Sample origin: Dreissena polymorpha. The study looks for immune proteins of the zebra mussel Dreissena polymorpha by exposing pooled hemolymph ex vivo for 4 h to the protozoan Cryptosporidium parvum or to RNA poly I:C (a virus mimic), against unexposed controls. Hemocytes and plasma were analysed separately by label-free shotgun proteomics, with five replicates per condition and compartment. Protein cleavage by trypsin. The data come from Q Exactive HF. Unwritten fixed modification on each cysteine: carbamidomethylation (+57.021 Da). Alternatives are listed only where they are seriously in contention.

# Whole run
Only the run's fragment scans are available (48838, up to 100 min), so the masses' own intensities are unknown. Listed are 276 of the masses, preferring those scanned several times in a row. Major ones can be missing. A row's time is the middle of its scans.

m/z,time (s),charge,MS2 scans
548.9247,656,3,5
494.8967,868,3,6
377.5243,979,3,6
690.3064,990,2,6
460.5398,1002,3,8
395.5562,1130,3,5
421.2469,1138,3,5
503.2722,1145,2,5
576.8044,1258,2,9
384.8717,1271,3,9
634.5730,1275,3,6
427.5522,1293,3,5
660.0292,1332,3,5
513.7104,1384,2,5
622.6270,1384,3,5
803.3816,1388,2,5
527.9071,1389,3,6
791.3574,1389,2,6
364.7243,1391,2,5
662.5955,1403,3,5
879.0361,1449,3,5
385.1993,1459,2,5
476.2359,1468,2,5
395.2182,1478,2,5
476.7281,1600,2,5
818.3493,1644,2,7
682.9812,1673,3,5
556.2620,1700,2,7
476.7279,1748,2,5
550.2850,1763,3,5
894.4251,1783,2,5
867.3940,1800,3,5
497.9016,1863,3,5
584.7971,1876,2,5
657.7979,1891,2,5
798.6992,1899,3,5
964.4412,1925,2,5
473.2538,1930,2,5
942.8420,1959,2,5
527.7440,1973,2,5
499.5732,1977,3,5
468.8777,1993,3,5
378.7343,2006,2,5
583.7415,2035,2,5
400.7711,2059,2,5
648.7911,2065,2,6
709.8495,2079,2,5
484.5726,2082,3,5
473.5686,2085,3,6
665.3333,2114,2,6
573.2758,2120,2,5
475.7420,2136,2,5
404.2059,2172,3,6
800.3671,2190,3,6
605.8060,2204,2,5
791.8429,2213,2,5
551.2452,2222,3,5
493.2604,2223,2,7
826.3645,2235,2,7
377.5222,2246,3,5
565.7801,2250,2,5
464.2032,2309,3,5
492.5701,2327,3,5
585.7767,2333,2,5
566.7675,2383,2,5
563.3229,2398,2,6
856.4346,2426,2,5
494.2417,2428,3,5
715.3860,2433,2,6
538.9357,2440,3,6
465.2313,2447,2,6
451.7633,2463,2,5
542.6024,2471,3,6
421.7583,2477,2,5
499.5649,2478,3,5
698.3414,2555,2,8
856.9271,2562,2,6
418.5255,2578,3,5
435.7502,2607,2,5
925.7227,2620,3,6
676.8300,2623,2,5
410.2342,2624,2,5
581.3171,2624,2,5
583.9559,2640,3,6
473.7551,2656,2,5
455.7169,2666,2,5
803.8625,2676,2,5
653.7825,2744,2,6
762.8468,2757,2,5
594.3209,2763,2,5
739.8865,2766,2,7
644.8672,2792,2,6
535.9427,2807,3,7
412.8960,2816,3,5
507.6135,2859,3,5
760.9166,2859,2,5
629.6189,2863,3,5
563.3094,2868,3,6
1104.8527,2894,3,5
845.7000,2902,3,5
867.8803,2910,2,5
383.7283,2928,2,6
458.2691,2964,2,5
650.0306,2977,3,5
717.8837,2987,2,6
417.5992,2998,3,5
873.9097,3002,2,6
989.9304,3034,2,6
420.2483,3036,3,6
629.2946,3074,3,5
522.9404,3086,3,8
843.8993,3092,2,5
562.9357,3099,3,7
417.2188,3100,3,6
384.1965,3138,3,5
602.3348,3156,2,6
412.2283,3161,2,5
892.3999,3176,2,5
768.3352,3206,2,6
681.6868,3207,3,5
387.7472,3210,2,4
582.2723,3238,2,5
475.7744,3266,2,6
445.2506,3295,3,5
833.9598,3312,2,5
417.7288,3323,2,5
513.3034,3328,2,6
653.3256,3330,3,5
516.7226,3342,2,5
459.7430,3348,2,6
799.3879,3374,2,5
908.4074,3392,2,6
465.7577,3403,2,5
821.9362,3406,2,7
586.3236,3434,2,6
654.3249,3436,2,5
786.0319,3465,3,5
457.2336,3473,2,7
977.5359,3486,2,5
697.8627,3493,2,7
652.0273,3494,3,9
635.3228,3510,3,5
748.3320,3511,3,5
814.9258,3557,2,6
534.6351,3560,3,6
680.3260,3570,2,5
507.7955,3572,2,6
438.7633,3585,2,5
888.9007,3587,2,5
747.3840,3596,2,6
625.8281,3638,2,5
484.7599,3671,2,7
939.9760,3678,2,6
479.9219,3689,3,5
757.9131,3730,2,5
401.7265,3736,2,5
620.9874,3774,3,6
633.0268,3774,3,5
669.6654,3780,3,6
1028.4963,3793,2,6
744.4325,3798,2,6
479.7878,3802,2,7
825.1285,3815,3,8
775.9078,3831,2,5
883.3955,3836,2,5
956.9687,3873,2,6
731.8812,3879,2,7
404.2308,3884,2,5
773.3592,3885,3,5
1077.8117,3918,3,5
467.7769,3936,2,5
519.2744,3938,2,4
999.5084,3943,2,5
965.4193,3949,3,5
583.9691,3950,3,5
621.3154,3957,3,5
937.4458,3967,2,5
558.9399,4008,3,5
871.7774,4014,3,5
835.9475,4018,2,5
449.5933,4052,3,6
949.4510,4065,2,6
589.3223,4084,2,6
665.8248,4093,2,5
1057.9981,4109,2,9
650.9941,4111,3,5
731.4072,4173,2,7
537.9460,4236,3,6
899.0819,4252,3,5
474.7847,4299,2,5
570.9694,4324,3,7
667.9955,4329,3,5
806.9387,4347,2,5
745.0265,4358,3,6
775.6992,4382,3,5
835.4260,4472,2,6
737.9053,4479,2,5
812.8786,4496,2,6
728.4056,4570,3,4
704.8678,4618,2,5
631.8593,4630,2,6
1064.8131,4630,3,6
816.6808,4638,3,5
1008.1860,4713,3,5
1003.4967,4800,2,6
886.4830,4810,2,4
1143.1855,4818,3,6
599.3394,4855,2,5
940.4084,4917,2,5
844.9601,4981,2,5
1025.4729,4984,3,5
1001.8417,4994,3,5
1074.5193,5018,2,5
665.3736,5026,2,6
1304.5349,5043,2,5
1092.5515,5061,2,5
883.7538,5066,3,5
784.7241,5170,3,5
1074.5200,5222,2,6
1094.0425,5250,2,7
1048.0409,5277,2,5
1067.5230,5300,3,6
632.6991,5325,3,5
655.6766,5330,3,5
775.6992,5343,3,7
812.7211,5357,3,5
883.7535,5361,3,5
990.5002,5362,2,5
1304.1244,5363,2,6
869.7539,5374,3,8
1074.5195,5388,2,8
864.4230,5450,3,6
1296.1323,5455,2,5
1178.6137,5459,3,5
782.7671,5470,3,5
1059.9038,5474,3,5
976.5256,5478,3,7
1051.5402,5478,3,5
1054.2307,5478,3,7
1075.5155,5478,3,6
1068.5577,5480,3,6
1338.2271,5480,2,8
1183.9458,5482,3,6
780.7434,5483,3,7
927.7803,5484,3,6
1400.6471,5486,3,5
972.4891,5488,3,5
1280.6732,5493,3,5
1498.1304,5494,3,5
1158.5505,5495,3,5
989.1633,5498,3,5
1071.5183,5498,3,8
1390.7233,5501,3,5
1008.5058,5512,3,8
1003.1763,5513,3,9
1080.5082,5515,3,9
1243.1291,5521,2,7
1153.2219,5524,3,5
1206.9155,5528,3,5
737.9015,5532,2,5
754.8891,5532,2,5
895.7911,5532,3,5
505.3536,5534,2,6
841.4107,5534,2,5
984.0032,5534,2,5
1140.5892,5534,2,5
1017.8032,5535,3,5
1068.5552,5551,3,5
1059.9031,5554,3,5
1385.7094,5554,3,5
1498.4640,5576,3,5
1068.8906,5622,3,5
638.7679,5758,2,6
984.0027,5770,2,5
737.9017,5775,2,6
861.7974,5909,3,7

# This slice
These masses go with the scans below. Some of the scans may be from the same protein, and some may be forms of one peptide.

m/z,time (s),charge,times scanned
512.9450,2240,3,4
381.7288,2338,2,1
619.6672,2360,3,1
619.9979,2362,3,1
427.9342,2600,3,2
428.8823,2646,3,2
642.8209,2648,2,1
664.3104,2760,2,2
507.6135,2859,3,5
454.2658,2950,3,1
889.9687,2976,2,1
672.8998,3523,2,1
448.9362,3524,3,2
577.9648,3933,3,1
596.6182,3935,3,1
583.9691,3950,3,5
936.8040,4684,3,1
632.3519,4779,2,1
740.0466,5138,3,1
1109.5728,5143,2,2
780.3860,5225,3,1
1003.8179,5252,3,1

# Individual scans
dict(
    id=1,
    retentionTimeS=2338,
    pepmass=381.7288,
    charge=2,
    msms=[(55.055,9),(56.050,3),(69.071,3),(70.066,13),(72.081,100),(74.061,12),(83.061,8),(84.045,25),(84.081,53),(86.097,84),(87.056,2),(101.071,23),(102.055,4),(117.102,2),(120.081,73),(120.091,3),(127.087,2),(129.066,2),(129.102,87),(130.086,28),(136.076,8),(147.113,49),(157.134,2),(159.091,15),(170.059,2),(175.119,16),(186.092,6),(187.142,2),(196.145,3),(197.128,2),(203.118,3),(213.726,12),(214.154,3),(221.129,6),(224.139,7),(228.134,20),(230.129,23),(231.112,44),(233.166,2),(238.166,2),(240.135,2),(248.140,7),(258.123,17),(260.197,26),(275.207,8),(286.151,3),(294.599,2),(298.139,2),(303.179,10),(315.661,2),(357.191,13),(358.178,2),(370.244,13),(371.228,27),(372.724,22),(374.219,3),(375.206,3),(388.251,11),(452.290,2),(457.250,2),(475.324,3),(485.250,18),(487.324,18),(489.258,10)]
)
Peak identities: none
Proposed sequence: no confident match

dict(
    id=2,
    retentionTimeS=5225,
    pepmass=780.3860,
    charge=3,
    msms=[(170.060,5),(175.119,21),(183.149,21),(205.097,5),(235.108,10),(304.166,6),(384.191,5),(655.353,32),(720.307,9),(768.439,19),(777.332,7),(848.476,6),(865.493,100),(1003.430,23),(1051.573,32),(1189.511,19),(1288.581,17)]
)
Peak identities: y1 +R at 175.12 | y5 at 655.35 | y6 +I at 768.44 | y7 +P at 865.49 | y8 +W at 1051.57 | b2 +GF at 205.10 | b6 at 720.31 | b7 +G at 777.33 | b9 +PE at 1003.43 | b10 +W at 1189.51 | b11 +V at 1288.58 | y7-NH3 at 848.48 | int(FS) at 235.11
Proposed sequence: GFSYHQGPEWVWPIGYFLR [0.99]
Protein: Glycogen debranching enzyme C-terminal domain-containing protein (DPMN_157317, A0A9D4EF75)

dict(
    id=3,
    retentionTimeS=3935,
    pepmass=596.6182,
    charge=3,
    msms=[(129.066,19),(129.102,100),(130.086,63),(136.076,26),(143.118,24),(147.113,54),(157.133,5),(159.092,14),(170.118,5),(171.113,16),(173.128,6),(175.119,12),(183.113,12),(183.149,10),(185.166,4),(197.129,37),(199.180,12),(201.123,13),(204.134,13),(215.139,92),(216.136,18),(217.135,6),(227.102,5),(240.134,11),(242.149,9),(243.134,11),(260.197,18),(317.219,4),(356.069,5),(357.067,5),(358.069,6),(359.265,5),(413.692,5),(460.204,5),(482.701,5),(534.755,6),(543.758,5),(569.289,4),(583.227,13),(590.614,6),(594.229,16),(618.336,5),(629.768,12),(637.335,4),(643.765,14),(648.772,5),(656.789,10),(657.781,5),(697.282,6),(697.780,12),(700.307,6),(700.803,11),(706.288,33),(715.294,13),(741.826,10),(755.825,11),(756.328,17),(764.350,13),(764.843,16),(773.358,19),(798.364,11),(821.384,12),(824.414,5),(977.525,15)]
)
Peak identities: y1 +K at 147.11 | y2 +I at 260.20 | y3 +V at 359.27 | y6 +NFD(ca) at 773.36 | y9++ +LEA at 543.76 | b2 +EI at 243.13 | b12++ at 715.29 | y1-H2O at 129.10 | y1-NH3 at 130.09 | y6-NH3 at 756.33 | y7-H2O++ at 413.69 | y9-H2O++ at 534.76 | y11-H2O++ at 656.79 | y13-H2O++ at 764.35 | y13-NH3++ at 764.84 | b5-H2O at 569.29 | b12-H2O++ at 706.29 | b13-H2O++ at 755.83 | a2 at 215.14 | prec-H2O+++ at 590.61 | int(IS-CO) at 173.13 | int(IS-H2O) at 183.11 | int(IS) at 201.12 | int(SK) at 216.14 | int(SKED) at 460.20
Proposed sequence: EISKEDLEANFDVIK and a calcium ion in place of two protons (+37.947 Da), position not fixed by the fragments [0.40]
Protein: Uncharacterized protein (DPMN_026951, A0A9D4LUD5), if the peptide is right

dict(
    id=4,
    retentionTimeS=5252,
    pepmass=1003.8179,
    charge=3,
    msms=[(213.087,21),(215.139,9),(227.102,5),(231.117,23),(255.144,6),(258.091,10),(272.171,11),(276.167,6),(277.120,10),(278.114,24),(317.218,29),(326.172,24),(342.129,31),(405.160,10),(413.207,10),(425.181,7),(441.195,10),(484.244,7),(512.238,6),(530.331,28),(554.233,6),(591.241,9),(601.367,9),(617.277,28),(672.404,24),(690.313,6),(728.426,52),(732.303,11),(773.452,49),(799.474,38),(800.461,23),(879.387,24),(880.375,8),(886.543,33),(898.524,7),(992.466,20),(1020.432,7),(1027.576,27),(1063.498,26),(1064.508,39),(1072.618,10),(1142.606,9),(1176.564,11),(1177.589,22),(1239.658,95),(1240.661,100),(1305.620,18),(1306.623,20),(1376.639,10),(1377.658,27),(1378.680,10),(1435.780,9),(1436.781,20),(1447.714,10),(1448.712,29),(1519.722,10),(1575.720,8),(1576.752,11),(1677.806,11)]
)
Peak identities: y2 +TR at 276.17 | y6 at 728.43 | y7 +A at 799.47 | y9 +EV at 1027.58 | y10 +D at 1142.61 | y11 +P at 1239.66 | y13 +PV at 1435.78 | b2 +YN at 278.11 | b3 +F at 425.18 | int(PDE) at 342.13 | int(PCF) at 405.16 | int(VPDE) at 441.20 | int(PDEVA) at 512.24 | int(PCFW) at 591.24 | y11 M+1 at 1240.66 | y13 M+1 at 1436.78
Proposed sequence: YNFEPCFWVNTDPVPDEVAPELITR via the M+1 peak [0.85]
Protein: Glycogen debranching enzyme C-terminal domain-containing protein (DPMN_157317, A0A9D4EF75)

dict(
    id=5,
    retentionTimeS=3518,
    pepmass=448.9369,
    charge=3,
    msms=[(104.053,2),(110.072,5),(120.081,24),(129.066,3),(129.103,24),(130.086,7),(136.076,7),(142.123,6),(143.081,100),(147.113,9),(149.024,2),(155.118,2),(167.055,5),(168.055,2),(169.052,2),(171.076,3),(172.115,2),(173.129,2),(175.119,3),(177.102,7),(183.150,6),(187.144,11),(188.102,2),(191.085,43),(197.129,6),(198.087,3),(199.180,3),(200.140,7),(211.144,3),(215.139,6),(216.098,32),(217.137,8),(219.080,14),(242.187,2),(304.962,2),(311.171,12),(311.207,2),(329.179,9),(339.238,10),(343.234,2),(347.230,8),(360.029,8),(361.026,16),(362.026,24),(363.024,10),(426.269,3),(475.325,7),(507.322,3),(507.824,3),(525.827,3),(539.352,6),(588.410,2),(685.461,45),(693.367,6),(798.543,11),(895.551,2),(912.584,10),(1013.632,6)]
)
Peak identities: y1 +K at 147.11 | y3 +SL at 347.23 | y4 +K at 475.33 | y5 +L at 588.41 | y6 +P at 685.46 | y6++ at 343.23 | y7 +L at 798.54 | y8 +N at 912.58 | y9 +T at 1013.63 | y9++ at 507.32 | b2 +SM at 219.08 | y1-H2O at 129.10 | y1-NH3 at 130.09 | y2-H2O at 242.19 | y8-NH3 at 895.55 | a2 at 191.09 | int(PLK) at 339.24 | int(PLKS) at 426.27 | int(PLKSL) at 539.35 | imm. M at 104.05 | y9++ M+1 at 507.82
Proposed sequence: SMITNLPLKSLK [0.99]
Protein: Uncharacterized protein (DPMN_026951, A0A9D4LUD5)

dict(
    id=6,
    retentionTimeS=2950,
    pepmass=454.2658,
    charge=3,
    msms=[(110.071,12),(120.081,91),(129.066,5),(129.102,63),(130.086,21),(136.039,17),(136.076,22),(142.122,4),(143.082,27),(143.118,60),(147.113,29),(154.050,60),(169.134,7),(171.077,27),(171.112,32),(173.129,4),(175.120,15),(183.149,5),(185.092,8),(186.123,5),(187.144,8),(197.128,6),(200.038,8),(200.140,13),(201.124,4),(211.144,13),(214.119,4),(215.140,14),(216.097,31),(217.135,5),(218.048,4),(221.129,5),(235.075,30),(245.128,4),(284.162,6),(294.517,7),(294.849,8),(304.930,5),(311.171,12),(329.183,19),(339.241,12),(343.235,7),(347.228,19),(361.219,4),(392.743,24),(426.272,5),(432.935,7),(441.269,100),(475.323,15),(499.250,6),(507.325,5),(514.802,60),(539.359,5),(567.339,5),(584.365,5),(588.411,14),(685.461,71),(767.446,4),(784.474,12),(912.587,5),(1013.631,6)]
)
Relative to scan 5, the neutral mass is about 15.99 Da heavier. Shared peaks include that scan's y3, y4, y5, y6, y6++, y8, y9 and y9++.
Peak identities: y1 +K at 147.11 | y3 +SL at 347.23 | y4 +K at 475.32 | y5 +L at 588.41 | y6 +P at 685.46 | y6++ at 343.24 | y8 +NL at 912.59 | y9 +T at 1013.63 | y9++ at 507.33 | b2 +SM(ox) at 235.08 | y1-H2O at 129.10 | y1-NH3 at 130.09 | b2-CH4SO at 171.08 | b3-CH4SO at 284.16 | b5-CH4SO at 499.25 | prec-CH4SO+++ at 432.94
Proposed sequence: SM(ox)ITNLPLKSLK [0.99]
Protein: Uncharacterized protein (DPMN_026951, A0A9D4LUD5)

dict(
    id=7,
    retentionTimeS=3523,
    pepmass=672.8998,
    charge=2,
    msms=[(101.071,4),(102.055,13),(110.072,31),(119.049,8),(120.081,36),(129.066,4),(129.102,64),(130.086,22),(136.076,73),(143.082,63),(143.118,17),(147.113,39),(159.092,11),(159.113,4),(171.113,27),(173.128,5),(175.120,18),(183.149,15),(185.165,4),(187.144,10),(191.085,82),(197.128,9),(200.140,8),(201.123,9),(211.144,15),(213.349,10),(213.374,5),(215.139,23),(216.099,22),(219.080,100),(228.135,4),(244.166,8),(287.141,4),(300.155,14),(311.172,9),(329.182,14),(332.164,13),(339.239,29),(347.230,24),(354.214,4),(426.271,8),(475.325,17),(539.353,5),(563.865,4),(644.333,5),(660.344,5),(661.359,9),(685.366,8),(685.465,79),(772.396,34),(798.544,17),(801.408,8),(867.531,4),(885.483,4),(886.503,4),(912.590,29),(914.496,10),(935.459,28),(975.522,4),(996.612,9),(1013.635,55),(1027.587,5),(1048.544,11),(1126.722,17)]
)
The same neutral mass as scan 5, in a different charge state and at about the same time. Shared peaks include scan 5's b2, y1, y3, y4, y6, y7, y8 and y9.
Peak identities: y1 +K at 147.11 | y3 +SL at 347.23 | y4 +K at 475.33 | y6 +PL at 685.47 | y7 +L at 798.54 | y8 +N at 912.59 | y9 +T at 1013.64 | y10 +I at 1126.72 | y10++ at 563.87 | b2 +SM at 219.08 | b3 +I at 332.16 | b6 +TNL at 660.34 | y1-H2O at 129.10 | y1-NH3 at 130.09 | y9-NH3 at 996.61 | a2 at 191.09 | int(SL-CO) at 173.13 | int(LP-CO) at 183.15 | int(IT-CO) at 187.14 | int(IT-H2O) at 197.13 | int(NL-CO) at 200.14 | int(SL) at 201.12 | int(LP) at 211.14 | int(IT) at 215.14 | int(TN) at 216.10 | int(NL) at 228.14 | int(ITN-H2O) at 311.17 | int(ITN) at 329.18 | int(PLK) at 339.24 | int(PLKS) at 426.27 | int(PLKSL) at 539.35
Proposed sequence: SMITNLPLKSLK [0.99]
Protein: Uncharacterized protein (DPMN_026951, A0A9D4LUD5)

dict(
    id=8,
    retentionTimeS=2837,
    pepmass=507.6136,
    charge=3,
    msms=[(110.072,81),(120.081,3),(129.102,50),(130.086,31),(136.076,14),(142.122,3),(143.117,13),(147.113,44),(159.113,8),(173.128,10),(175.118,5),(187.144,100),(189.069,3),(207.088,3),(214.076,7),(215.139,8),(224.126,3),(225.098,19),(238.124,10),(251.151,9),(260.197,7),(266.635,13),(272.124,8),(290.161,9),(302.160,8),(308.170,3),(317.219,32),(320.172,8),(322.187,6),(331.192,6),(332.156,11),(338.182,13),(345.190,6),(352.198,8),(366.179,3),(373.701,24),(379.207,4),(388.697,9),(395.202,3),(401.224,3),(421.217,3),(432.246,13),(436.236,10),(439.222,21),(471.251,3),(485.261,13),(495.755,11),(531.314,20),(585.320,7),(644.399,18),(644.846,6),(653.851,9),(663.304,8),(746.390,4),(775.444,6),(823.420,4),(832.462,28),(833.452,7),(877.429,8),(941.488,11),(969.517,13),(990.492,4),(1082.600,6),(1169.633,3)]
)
Peak identities: y1 +K at 147.11 | y2 +L at 260.20 | y3 +G at 317.22 | y3++ at 159.11 | y4 +D at 432.25 | y5 +V at 531.31 | y6 +I at 644.40 | y7 +M at 775.44 | y8 +G at 832.46 | y9 +H at 969.52 | y9++ at 485.26 | y10 +I at 1082.60 | y11 +S at 1169.63 | y11++ at 585.32 | y12++ +H at 653.85 | y12+++ at 436.24 | b2 +TL at 215.14 | b3 +H at 352.20 | b6++ +SIH at 345.19 | b7 +G at 746.39 | b7++ at 373.70 | b8 +M at 877.43 | y1-H2O at 129.10 | y1-NH3 at 130.09 | y12-H2O++ at 644.85 | b4-H2O at 421.22 | a2 at 187.14 | int(GM) at 189.07 | int(HS-H2O) at 207.09 | int(HS) at 225.10 | int(LH) at 251.15 | int(VDG) at 272.12 | int(IHG) at 308.17 | int(LHS-H2O) at 320.17 | int(LHS) at 338.18 | int(SIHG) at 395.20 | int(GMIV) at 401.22 | imm. H at 110.07
Proposed sequence: TLHSIHGMIVDGLK [0.99]
Protein: Uncharacterized protein (DPMN_026951, A0A9D4LUD5)

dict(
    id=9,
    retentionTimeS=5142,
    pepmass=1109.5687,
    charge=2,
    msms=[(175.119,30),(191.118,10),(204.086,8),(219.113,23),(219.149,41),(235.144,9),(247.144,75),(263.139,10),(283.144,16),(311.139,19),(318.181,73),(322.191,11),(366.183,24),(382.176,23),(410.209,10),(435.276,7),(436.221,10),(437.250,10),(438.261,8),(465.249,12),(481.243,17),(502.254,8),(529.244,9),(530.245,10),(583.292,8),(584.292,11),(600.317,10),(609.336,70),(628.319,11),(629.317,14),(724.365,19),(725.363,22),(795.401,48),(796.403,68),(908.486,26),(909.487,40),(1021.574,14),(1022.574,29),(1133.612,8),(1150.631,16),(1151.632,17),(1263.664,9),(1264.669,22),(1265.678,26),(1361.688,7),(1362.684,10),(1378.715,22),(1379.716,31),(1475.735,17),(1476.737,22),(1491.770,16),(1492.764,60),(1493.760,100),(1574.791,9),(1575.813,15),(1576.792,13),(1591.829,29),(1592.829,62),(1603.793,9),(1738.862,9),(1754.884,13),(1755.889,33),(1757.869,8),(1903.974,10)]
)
Peak identities: y1 +R at 175.12 | y2 +F at 322.19 | y3 +L at 435.28 | y5 +SS at 609.34 | y6 +D at 724.37 | y7 +A at 795.40 | y8 +I at 908.49 | y9 +L at 1021.57 | y11 +NQ at 1263.66 | y13 +NN at 1491.77 | b2 +VF at 247.14 | b3 +A at 318.18 | b4 +F at 465.25 | b5 +Y at 628.32 | a2 at 219.15 | a5 at 600.32 | int(FAF) at 366.18 | int(AFY) at 382.18 | int(FYV) at 410.21 | int(AFYV) at 481.24 | int(FAFY) at 529.24
Proposed sequence: VFAFYVNNNQLIADSSLFR [0.75]

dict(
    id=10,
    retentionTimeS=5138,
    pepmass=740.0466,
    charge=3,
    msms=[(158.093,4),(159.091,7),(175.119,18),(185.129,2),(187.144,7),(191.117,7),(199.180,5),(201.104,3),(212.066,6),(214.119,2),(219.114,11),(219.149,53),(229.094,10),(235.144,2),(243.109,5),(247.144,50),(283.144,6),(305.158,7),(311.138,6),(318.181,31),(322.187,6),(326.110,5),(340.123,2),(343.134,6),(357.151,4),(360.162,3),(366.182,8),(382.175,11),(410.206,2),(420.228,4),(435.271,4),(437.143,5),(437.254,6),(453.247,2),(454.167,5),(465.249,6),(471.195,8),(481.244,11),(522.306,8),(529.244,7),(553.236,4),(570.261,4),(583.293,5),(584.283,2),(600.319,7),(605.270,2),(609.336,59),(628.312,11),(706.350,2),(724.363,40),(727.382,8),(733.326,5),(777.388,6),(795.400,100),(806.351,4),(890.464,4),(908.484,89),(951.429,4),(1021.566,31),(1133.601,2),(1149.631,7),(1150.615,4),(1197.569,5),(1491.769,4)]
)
Peak identities: y1 +R at 175.12 | y2 +F at 322.19 | y3 +L at 435.27 | y4 +S at 522.31 | y5 +S at 609.34 | y6 +D at 724.36 | y7 +A at 795.40 | y8 +I at 908.48 | y9 +L at 1021.57 | y10 +Q at 1149.63 | b2 +VF at 247.14 | b3 +A at 318.18 | b4 +F at 465.25 | b5 +Y at 628.31 | b6 +V at 727.38 | b10 at 1197.57 | y1-NH3 at 158.09 | y2-NH3 at 305.16 | y6-H2O at 706.35 | y7-H2O at 777.39 | a2 at 219.15 | a4 at 437.25 | a5 at 600.32 | int(IA) at 185.13 | int(FA-CO) at 191.12 | int(VN) at 214.12 | int(FA) at 219.11 | int(NN) at 229.09 | int(NQ) at 243.11 | int(FY-CO) at 283.14 | int(FY) at 311.14 | int(NNN) at 343.13 | int(NNQ) at 357.15 | int(FAF) at 366.18 | int(AFY) at 382.18 | int(FYV) at 410.21 | int(NNNQ) at 471.20 | int(AFYV) at 481.24 | int(FAFY) at 529.24
Proposed sequence: VFAFYVNNNQLIADSSLFR [0.75]

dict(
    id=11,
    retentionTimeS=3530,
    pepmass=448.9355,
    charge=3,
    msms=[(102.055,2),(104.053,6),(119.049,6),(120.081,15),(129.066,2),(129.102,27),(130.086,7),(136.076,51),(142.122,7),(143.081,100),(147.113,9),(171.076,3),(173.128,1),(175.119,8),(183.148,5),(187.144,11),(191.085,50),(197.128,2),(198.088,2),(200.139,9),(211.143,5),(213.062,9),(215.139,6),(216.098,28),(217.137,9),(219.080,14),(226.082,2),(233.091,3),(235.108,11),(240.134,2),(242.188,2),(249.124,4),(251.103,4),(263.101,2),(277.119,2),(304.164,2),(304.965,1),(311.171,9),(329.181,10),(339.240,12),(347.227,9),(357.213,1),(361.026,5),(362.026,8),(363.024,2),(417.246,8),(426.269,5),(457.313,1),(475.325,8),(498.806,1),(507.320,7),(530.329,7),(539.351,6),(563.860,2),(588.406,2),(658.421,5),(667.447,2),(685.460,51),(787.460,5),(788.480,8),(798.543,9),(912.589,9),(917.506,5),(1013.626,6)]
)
The same neutral mass as scan 7, at another charge and at about the same time. Recurring here: scan 7's y1, y3, y4, y6, y7, y8, y9 and y10++.
Peak identities: y1 +K at 147.11 | y3 +SL at 347.23 | y4 +K at 475.33 | y5 +L at 588.41 | y6 +P at 685.46 | y7 +L at 798.54 | y8 +N at 912.59 | y9 +T at 1013.63 | y9++ at 507.32 | y10++ +I at 563.86 | b2 +SM at 219.08 | y1-H2O at 129.10 | y1-NH3 at 130.09 | y2-H2O at 242.19 | y4-H2O at 457.31 | y6-H2O at 667.45 | y9-NH3++ at 498.81 | a2 at 191.09 | a3 at 304.16 | int(ITN-H2O) at 311.17 | int(ITN) at 329.18 | int(PLK) at 339.24 | int(PLKS) at 426.27 | int(PLKSL) at 539.35 | imm. M at 104.05
Proposed sequence: SMITNLPLKSLK [0.99]
Protein: Uncharacterized protein (DPMN_026951, A0A9D4LUD5)

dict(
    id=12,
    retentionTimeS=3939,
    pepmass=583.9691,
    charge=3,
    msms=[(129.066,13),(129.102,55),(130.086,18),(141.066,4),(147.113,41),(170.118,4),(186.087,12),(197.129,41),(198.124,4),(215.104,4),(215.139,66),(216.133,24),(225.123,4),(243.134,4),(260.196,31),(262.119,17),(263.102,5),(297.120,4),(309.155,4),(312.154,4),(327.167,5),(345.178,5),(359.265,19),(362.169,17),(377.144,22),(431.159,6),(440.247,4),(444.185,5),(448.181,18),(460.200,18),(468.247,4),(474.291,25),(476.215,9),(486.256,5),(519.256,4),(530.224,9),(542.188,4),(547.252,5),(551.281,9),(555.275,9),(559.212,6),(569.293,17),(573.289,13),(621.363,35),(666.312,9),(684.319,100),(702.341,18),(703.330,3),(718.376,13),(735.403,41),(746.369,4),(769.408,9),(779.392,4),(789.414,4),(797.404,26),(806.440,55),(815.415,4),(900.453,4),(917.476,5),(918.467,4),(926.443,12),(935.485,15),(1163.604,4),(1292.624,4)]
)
Peak identities: y1 +K at 147.11 | y2 +I at 260.20 | y3 +V at 359.27 | y4 +D at 474.29 | y5 +F at 621.36 | y6 +N at 735.40 | y7 +A at 806.44 | y8 +E at 935.49 | y8++ at 468.25 | y10 +DL at 1163.60 | y11 +E at 1292.62 | b2 +EI at 243.13 | b7 at 815.42 | y1-H2O at 129.10 | y1-NH3 at 130.09 | y6-NH3 at 718.38 | y7-NH3 at 789.41 | y8-H2O at 917.48 | y8-NH3 at 918.47 | y10-H2O++ at 573.29 | b2-H2O at 225.12 | b3-H2O at 312.15 | b4-H2O at 440.25 | b5-H2O at 569.29 | b6-H2O at 684.32 | b7-H2O at 797.40 | b8-H2O at 926.44 | a2 at 215.14 | int(AN) at 186.09 | int(SK-H2O) at 198.12 | int(DV) at 215.10 | int(SK) at 216.13 | int(NF) at 262.12 | int(FD) at 263.10 | int(SKE-H2O) at 327.17 | int(SKE) at 345.18 | int(FDV) at 362.17 | int(NFD) at 377.14 | int(ANFD) at 448.18 | int(NFDV) at 476.22 | int(KEDL) at 486.26
Proposed sequence: EISKEDLEANFDVIK [0.99]
Protein: Uncharacterized protein (DPMN_026951, A0A9D4LUD5)

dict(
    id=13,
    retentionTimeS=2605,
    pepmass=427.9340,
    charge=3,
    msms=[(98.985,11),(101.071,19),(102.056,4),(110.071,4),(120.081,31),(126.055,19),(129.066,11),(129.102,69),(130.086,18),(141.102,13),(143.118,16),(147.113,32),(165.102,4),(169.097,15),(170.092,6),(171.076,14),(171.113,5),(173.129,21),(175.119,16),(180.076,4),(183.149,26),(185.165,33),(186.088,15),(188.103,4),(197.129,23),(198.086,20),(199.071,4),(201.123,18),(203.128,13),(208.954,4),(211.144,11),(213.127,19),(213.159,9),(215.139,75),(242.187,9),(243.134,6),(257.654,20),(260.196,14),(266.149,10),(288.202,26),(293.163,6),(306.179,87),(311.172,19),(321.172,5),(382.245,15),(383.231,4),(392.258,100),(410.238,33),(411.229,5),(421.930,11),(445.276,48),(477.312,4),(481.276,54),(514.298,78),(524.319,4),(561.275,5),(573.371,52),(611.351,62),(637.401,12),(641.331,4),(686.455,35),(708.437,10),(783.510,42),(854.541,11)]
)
Peak identities: y1 +K at 147.11 | y2 +L at 260.20 | y4 +GQ at 445.28 | y5 +K at 573.37 | y6 +L at 686.46 | y7 +P at 783.51 | y7++ at 392.26 | y8 +A at 854.54 | y9++ +V at 477.31 | y1-H2O at 129.10 | y1-NH3 at 130.09 | y2-H2O at 242.19 | b2-H2O at 198.09 | b2-NH3 at 199.07 | b3-H2O at 311.17 | b4-H2O at 410.24 | b5-H2O at 481.28 | a1 at 101.07 | a2 at 188.10 | prec-H2O+++ at 421.93 | int(PLKGQ) at 524.32 | int(PLKGQL) at 637.40
Proposed sequence: QSLVAPLKGQLK [0.99]
Protein: MD-2-related lipid-recognition domain-containing protein (DPMN_108049, A0A9D4K845)

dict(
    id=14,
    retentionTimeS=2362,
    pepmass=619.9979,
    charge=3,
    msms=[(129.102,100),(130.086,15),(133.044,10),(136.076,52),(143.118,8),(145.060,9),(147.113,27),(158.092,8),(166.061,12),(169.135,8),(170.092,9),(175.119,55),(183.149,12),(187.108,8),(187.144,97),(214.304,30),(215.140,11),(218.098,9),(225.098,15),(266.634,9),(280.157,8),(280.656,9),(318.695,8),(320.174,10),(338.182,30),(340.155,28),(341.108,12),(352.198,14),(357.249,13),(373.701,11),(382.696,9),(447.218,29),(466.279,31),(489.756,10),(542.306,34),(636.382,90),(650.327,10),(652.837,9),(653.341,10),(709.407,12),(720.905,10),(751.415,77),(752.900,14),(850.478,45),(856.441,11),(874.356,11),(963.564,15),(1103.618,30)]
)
Peak identities: y1 +R at 175.12 | y2 +Y at 338.18 | y3 +K at 466.28 | y5 +GL at 636.38 | y5++ at 318.70 | y6 +D at 751.42 | y7 +V at 850.48 | y8 +I at 963.56 | y11++ +HGM(ox) at 652.84 | y13++ +SI at 752.90 | b2 +TL at 215.14 | b3 +H at 352.20 | b7++ at 373.70 | b8++ +M(ox) at 447.22 | y1-NH3 at 158.09 | y2-H2O at 320.17 | y10-CH4SO at 1103.62 | y13-CH4SO++ at 720.91 | a2 at 187.14 | int(HS) at 225.10 | imm. Y at 136.08 | y11++ M+1 at 653.34
Proposed sequence: TLHSIHGM(ox)IVDGLKYR via the M+2 peak [0.90]
Protein: Uncharacterized protein (DPMN_026951, A0A9D4LUD5)

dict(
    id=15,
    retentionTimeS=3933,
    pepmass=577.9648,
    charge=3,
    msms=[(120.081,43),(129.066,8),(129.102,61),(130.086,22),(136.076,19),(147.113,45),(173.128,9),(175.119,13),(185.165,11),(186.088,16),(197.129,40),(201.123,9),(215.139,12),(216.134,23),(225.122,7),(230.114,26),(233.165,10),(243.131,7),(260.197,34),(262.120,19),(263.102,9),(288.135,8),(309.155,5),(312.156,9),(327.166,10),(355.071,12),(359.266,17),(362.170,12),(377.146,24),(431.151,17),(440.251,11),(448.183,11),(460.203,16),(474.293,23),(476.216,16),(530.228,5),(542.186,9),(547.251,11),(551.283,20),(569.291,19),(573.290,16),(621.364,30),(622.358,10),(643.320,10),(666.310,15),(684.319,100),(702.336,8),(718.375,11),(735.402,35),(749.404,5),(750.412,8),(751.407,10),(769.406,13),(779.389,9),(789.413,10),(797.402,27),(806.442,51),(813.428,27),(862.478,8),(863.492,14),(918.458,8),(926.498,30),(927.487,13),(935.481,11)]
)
Peak identities: y1 +K at 147.11 | y2 +I at 260.20 | y3 +V at 359.27 | y4 +D at 474.29 | y5 +F at 621.36 | y6 +N at 735.40 | y7 +A at 806.44 | y8 +E at 935.48 | b2 +EI at 243.13 | b5 +SKE(-h2o) at 569.29 | b6 +D at 684.32 | b7 +L at 797.40 | y1-H2O at 129.10 | y1-NH3 at 130.09 | y6-NH3 at 718.38 | y7-NH3 at 789.41 | y8-NH3 at 918.46 | y10-H2O++ at 573.29 | b2-H2O at 225.12 | b3-H2O at 312.16 | b4-H2O at 440.25 | b5-H2O at 551.28 | b6-H2O at 666.31 | b7-H2O at 779.39 | a2 at 215.14 | a7 at 769.41 | int(IS-CO) at 173.13 | int(AN) at 186.09 | int(IS) at 201.12 | int(SK) at 216.13 | int(NF) at 262.12 | int(FD) at 263.10 | int(SKE(-h2o)-H2O) at 309.16 | int(SKE(-h2o)) at 327.17 | int(FDV) at 362.17 | int(NFD) at 377.15 | int(ANFD) at 448.18 | int(NFDV) at 476.22 | imm. F at 120.08
Proposed sequence: EISKE(-h2o)DLEANFDVIK [0.45]; alternatively EISKED(-h2o)LEANFDVIK [0.20]; alternatively EIS(-h2o)KEDLEANFDVIK [0.20]; alternatively E(-h2o)ISKEDLEANFDVIK [0.05]
Protein: Uncharacterized protein (DPMN_026951, A0A9D4LUD5)

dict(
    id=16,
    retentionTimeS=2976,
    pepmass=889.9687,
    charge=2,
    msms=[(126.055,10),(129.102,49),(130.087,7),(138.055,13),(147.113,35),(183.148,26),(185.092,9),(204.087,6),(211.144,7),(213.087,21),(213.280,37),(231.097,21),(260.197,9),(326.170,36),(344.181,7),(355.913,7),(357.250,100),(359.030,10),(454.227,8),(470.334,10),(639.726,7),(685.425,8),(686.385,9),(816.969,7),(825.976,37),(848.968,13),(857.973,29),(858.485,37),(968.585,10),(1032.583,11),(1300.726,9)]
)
Peak identities: y1 +K at 147.11 | y2 +L at 260.20 | y3 +P at 357.25 | y4 +L at 470.33 | y6 +TN at 685.43 | y9 +SM(ox)I at 1032.58 | b2 +ET at 231.10 | b3 +L at 344.18 | y1-H2O at 129.10 | y1-NH3 at 130.09 | y12-CH4SO at 1300.73 | b2-H2O at 213.09 | b3-H2O at 326.17 | b5-H2O at 454.23 | prec-CH4SO++ at 857.97 | int(LP-CO) at 183.15 | int(LP) at 211.14
Proposed sequence: ETLAGM(ox)KSM(ox)ITNLPLK [0.90]
Protein: Uncharacterized protein (DPMN_026951, A0A9D4LUD5)

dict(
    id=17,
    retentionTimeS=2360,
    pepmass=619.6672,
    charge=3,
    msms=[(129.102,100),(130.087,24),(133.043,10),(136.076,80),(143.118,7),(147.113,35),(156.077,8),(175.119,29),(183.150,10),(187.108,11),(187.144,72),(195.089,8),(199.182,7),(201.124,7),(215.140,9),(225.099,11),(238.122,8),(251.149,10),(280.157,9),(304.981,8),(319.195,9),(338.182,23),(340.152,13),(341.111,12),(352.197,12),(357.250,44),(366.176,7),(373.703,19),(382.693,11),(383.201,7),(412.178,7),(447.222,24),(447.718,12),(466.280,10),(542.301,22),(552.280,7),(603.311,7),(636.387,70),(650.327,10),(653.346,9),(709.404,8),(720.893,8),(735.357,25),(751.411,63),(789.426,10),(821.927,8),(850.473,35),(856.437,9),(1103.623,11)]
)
Peak identities: y1 +R at 175.12 | y2 +Y at 338.18 | y3 +K at 466.28 | y5 +GL at 636.39 | y6 +D at 751.41 | y7 +V at 850.47 | b2 +TL at 215.14 | b3 +H at 352.20 | b7++ at 373.70 | b8++ +M(ox) at 447.22 | y10-CH4SO at 1103.62 | a2 at 187.14 | int(HG) at 195.09 | int(SI) at 201.12 | int(HS) at 225.10 | int(LH) at 251.15 | imm. Y at 136.08
Proposed sequence: TLHSIHGM(ox)IVDGLKYR via the M+1 peak [0.98]
Protein: Uncharacterized protein (DPMN_026951, A0A9D4LUD5)

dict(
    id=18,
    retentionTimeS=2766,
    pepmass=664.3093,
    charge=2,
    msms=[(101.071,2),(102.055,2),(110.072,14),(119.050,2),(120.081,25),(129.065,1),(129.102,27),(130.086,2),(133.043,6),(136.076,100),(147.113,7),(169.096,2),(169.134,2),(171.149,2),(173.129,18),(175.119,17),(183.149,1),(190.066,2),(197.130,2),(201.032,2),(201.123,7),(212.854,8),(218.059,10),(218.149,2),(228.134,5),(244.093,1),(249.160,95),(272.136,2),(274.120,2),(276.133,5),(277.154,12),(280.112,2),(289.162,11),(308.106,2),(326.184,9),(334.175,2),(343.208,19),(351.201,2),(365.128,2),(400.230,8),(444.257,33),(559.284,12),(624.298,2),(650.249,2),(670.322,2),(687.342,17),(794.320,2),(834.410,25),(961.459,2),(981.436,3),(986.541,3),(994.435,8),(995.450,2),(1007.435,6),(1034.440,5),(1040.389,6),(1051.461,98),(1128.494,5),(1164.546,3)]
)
Peak identities: y1 +R at 175.12 | y3 +PA at 343.21 | y4 +T at 444.26 | y5 +D at 559.28 | y6 +Q at 687.34 | y7 +F at 834.41 | y8 +C at 994.44 | y9 +G at 1051.46 | y10 +I at 1164.55 | b2 +YI at 277.15 | b3 +G at 334.18 | y3-NH3 at 326.18 | y6-NH3 at 670.32 | y9-NH3 at 1034.44 | a2 at 249.16 | int(PA) at 169.10 | int(GC-CO) at 190.07 | int(GC) at 218.06 | int(QD) at 244.09 | int(FQ) at 276.13 | int(CF-CO) at 280.11 | int(CF) at 308.11 | int(GCF) at 365.13 | imm. Q at 101.07 | imm. F at 120.08 | imm. C(cam) at 133.04 | imm. Y at 136.08
Proposed sequence: YIGCFQDTPAR [0.99]
Protein: a variant or close relative of EGF-like domain-containing protein (DPMN_134442, A0A9D4FX79)

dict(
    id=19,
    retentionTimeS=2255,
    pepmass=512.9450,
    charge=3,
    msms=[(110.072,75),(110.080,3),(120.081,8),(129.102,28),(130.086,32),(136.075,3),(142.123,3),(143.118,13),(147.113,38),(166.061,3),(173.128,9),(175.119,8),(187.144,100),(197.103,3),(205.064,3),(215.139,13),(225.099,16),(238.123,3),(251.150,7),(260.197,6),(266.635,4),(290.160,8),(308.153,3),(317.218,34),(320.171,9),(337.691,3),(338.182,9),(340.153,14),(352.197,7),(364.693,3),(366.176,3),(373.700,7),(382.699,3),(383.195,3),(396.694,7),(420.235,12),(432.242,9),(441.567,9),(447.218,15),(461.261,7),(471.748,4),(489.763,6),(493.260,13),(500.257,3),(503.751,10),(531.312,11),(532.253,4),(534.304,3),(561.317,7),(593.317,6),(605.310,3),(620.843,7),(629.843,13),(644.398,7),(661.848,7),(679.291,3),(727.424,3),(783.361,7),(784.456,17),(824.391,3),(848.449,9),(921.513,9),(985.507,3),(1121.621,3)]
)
Against scan 8, the neutral mass is about 15.99 Da heavier. Shared peaks include scan 8's b3, b7++, y1, y2, y3, y4, y5 and y6. Moved by the same mass, divided by the ion's charge: scan 8's y8 to 848.45, y9 to 985.51, y9++ to 493.26, y11++ to 593.32, y12++ to 661.85.
Peak identities: y1 +K at 147.11 | y2 +L at 260.20 | y3 +G at 317.22 | y4 +D at 432.24 | y5 +V at 531.31 | y6 +I at 644.40 | y8 +GM(ox) at 848.45 | y9 +H at 985.51 | y9++ at 493.26 | y11++ +SI at 593.32 | y12++ +H at 661.85 | y12+++ at 441.57 | b2 +TL at 215.14 | b3 +H at 352.20 | b7++ at 373.70 | b8++ +M(ox) at 447.22 | y1-H2O at 129.10 | y1-NH3 at 130.09 | y8-CH4SO at 784.46 | y9-CH4SO at 921.51 | y9-CH4SO++ at 461.26 | y11-CH4SO at 1121.62 | y11-CH4SO++ at 561.32 | b5-H2O at 534.30 | b7-H2O++ at 364.69 | a2 at 187.14 | int(HS-CO) at 197.10 | int(GM(ox)) at 205.06 | int(HS) at 225.10 | int(LH) at 251.15 | int(LHS-H2O) at 320.17 | int(LHS) at 338.18 | imm. H at 110.07
Proposed sequence: TLHSIHGM(ox)IVDGLK [0.99]
Protein: Uncharacterized protein (DPMN_026951, A0A9D4LUD5)

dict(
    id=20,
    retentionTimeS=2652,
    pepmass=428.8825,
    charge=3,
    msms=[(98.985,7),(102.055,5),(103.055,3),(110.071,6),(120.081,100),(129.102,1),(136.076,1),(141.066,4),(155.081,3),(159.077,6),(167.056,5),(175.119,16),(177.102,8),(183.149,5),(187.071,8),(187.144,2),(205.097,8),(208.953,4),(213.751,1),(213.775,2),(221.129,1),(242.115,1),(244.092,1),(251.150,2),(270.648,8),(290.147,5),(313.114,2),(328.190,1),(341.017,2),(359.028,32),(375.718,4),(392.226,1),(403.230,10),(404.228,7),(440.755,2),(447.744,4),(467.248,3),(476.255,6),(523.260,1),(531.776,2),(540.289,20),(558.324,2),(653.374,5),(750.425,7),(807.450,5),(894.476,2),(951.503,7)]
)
Peak identities: y1 +R at 175.12 | y2 +D at 290.15 | y3 +L at 403.23 | y4 +H at 540.29 | y4++ at 270.65 | y5 +I at 653.37 | y6 +P at 750.43 | y6++ at 375.72 | y7 +G at 807.45 | y7++ at 404.23 | y8 +S at 894.48 | y8++ at 447.74 | y9 +G at 951.50 | y9++ at 476.26 | b2 +FG at 205.10 | y4-NH3 at 523.26 | y9-H2O++ at 467.25 | y10-H2O++ at 531.78 | a2 at 177.10 | int(GP) at 155.08 | int(GE-CO) at 159.08 | int(GE) at 187.07 | int(SGP) at 242.12 | int(GEG) at 244.09 | int(IH) at 251.15 | imm. E at 102.06 | imm. H at 110.07 | imm. F at 120.08
Proposed sequence: FGEGSGPIHLDR [0.99]
Protein: SRCR domain-containing protein (DPMN_073559, A0A9D4HDE6)

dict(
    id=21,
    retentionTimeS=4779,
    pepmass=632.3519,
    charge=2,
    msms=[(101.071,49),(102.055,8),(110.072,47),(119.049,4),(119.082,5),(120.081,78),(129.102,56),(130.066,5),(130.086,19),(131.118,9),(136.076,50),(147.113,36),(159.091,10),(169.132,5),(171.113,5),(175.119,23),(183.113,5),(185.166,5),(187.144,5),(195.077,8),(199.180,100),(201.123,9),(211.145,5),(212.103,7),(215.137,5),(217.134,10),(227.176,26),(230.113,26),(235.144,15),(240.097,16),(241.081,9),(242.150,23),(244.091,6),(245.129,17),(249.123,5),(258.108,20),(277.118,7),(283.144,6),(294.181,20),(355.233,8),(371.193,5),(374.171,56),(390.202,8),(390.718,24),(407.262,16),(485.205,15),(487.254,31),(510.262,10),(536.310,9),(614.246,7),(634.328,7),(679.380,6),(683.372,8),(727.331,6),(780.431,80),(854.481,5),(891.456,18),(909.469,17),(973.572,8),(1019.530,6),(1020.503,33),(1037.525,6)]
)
Peak identities: y1 +K at 147.11 | y2 +F at 294.18 | y3 +L at 407.26 | y4 +E at 536.31 | y5 +F at 683.37 | y6 +P at 780.43 | y6++ at 390.72 | y7 +E at 909.47 | y8 +Q at 1037.53 | b2 +IL at 227.18 | b3 +Q at 355.23 | y1-H2O at 129.10 | y1-NH3 at 130.09 | y7-H2O at 891.46 | y8-H2O at 1019.53 | y8-NH3 at 1020.50 | y8-H2O++ at 510.26 | a2 at 199.18 | int(PF-CO) at 217.13 | int(QE-CO) at 230.11 | int(QE-H2O) at 240.10 | int(LQ) at 242.15 | int(PF) at 245.13 | int(FE-CO) at 249.12 | int(QE) at 258.11 | int(FE) at 277.12 | int(LQE) at 371.19 | int(EPF) at 374.17 | int(FEL) at 390.20 | int(PFEL) at 487.25 | imm. Q at 101.07 | imm. E at 102.06 | imm. F at 120.08
Proposed sequence: ILQEPFELFK [0.99]
Protein: Beta-lactamase-related domain-containing protein (DPMN_117234, A0A9D4QVG8)

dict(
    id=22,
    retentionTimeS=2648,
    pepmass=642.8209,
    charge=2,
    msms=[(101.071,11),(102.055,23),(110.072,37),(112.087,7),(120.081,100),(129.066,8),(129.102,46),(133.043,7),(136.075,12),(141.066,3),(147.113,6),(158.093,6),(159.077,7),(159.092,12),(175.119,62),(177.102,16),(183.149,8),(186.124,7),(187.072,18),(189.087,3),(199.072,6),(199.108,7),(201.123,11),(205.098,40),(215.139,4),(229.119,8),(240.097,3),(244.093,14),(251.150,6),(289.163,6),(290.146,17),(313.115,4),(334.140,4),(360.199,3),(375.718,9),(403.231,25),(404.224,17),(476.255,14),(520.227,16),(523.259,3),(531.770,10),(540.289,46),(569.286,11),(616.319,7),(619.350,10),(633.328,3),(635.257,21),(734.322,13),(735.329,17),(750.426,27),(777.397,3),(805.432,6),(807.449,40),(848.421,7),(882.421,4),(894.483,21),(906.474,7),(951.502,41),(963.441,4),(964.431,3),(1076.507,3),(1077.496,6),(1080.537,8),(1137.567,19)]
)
The same neutral mass as scan 20, in a different charge state and at about the same time. The peaks in common include scan 20's y4, y6, y6++, y7, y7++, y8, y9 and y9++.
Peak identities: y1 +R at 175.12 | y2 +D at 290.15 | y3 +L at 403.23 | y4 +H at 540.29 | y6 +PI at 750.43 | y6++ at 375.72 | y7 +G at 807.45 | y7++ at 404.22 | y8 +S at 894.48 | y9 +G at 951.50 | y9++ at 476.26 | y10 +E at 1080.54 | y11 +G at 1137.57 | y11++ at 569.29 | b2 +FG at 205.10 | b3 +E at 334.14 | y1-NH3 at 158.09 | y4-NH3 at 523.26 | y10-H2O++ at 531.77 | a2 at 177.10 | int(GE-CO) at 159.08 | int(GE) at 187.07 | int(LD-CO) at 201.12 | int(LD) at 229.12 | int(GEG) at 244.09 | int(IH) at 251.15 | imm. E at 102.06 | imm. H at 110.07 | imm. R-NH3 at 112.09 | imm. F at 120.08
Proposed sequence: FGEGSGPIHLDR [0.99]
Protein: SRCR domain-containing protein (DPMN_073559, A0A9D4HDE6)

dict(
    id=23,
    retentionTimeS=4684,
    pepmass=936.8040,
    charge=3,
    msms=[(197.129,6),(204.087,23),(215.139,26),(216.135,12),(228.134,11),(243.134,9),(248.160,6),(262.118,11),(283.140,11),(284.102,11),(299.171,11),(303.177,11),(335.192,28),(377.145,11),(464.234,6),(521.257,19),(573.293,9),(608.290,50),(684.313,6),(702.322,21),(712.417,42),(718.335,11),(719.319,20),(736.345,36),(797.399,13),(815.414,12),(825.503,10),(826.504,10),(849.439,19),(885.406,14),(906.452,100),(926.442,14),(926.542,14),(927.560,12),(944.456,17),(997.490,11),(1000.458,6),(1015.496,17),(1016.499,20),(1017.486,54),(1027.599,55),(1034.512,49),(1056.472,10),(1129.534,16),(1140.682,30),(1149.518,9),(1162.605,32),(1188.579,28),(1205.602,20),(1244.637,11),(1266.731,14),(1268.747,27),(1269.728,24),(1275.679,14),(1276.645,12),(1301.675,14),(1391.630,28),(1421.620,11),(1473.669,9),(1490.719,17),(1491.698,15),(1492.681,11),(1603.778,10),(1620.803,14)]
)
Compared with scan 12, the neutral mass is about 1058.50 Da heavier. Recurring here: scan 12's b2 and b7. Moved by the same mass, divided by the ion's charge: scan 12's y1 to 1205.60 (y11 here), y8++ to 997.49 (y18++ here).
Peak identities: y2 +TK at 248.16 | y3 +S at 335.19 | y4 +E at 464.23 | y5 +G at 521.26 | y6 +S at 608.29 | y7 +Q at 736.35 | y8 +I at 849.44 | y9 +G at 906.45 | y10 +Q at 1034.51 | y11 +K(carb) at 1205.60 | y18++ at 997.49 | b2 +EI at 243.13 | b6 at 702.32 | b7 +L at 815.41 | b8 +E at 944.46 | b9 +A at 1015.50 | b10 +N at 1129.53 | b12 +FD at 1391.63 | b13 +V at 1490.72 | b14 +I at 1603.78 | y7-H2O at 718.34 | y7-NH3 at 719.32 | y10-H2O at 1016.50 | y10-NH3 at 1017.49 | y11-NH3 at 1188.58 | y12-NH3 at 1301.68 | b6-H2O at 684.31 | b7-H2O at 797.40 | b8-H2O at 926.44 | b13-NH3 at 1473.67 | a2 at 215.14 | int(SK) at 216.14 | int(NF) at 262.12 | int(QGI) at 299.17 | int(NFD) at 377.15
Proposed sequence: EISKEDLEANFDVIK(carb)QGIQSGESTK [0.90]
Protein: Uncharacterized protein (DPMN_026951, A0A9D4LUD5)

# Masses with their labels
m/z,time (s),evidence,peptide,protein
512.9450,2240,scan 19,TLHSIHGM(ox)IVDGLK,Uncharacterized protein (A0A9D4LUD5)
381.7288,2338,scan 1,no label,-
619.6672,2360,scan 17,TLHSIHGM(ox)IVDGLKYR via the M+1 peak,Uncharacterized protein (A0A9D4LUD5)
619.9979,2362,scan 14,TLHSIHGM(ox)IVDGLKYR via the M+2 peak,Uncharacterized protein (A0A9D4LUD5)
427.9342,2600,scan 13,QSLVAPLKGQLK,MD-2-related lipid-recognition domain-containing protein (A0A9D4K845)
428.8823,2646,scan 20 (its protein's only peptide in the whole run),FGEGSGPIHLDR,SRCR domain-containing protein (A0A9D4HDE6) (rests on one peptide)
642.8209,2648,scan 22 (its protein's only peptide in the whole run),FGEGSGPIHLDR,SRCR domain-containing protein (A0A9D4HDE6) (rests on one peptide)
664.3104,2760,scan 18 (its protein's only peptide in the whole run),YIGCFQDTPAR,a variant or close relative of EGF-like domain-containing protein (A0A9D4FX79) (rests on one peptide)
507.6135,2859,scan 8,TLHSIHGMIVDGLK,Uncharacterized protein (A0A9D4LUD5)
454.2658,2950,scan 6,SM(ox)ITNLPLKSLK,Uncharacterized protein (A0A9D4LUD5)
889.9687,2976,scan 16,ETLAGM(ox)KSM(ox)ITNLPLK,Uncharacterized protein (A0A9D4LUD5)
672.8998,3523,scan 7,SMITNLPLKSLK,Uncharacterized protein (A0A9D4LUD5)
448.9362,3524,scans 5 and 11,SMITNLPLKSLK,Uncharacterized protein (A0A9D4LUD5)
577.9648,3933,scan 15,EISKE(-h2o)DLEANFDVIK (site uncertain),Uncharacterized protein (A0A9D4LUD5)
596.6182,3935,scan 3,EISKEDLEANFDVIK with a calcium ion in place of two protons (+37.947 Da) (unlocalised) (only a guess),"Uncharacterized protein (A0A9D4LUD5), if the peptide is right"
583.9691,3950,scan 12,EISKEDLEANFDVIK,Uncharacterized protein (A0A9D4LUD5)
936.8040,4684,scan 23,EISKEDLEANFDVIK(carb)QGIQSGESTK,Uncharacterized protein (A0A9D4LUD5)
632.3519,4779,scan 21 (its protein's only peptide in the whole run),ILQEPFELFK,Beta-lactamase-related domain-containing protein (A0A9D4QVG8) (rests on one peptide)
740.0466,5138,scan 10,VFAFYVNNNQLIADSSLFR (uncertain),-
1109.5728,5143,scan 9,VFAFYVNNNQLIADSSLFR (uncertain),-
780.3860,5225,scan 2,GFSYHQGPEWVWPIGYFLR,Glycogen debranching enzyme C-terminal domain-containing protein (A0A9D4EF75)
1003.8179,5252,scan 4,YNFEPCFWVNTDPVPDEVAPELITR via the M+1 peak,Glycogen debranching enzyme C-terminal domain-containing protein (A0A9D4EF75)

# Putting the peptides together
- Scans 2 and 4: 2 peptides of Glycogen debranching enzyme C-terminal domain-containing protein (DPMN_157317, A0A9D4EF75). These scans cover residues 167-191 and 275-293 of its 391 residues.
- Scans 5, 6, 7, 8, 11, 12, 14, 15, 16, 17, 19 and 23: 6 peptides of Uncharacterized protein (DPMN_026951, A0A9D4LUD5). These scans cover residues 107-150 and 285-300 of its 326 residues. Scan 3 may belong here too.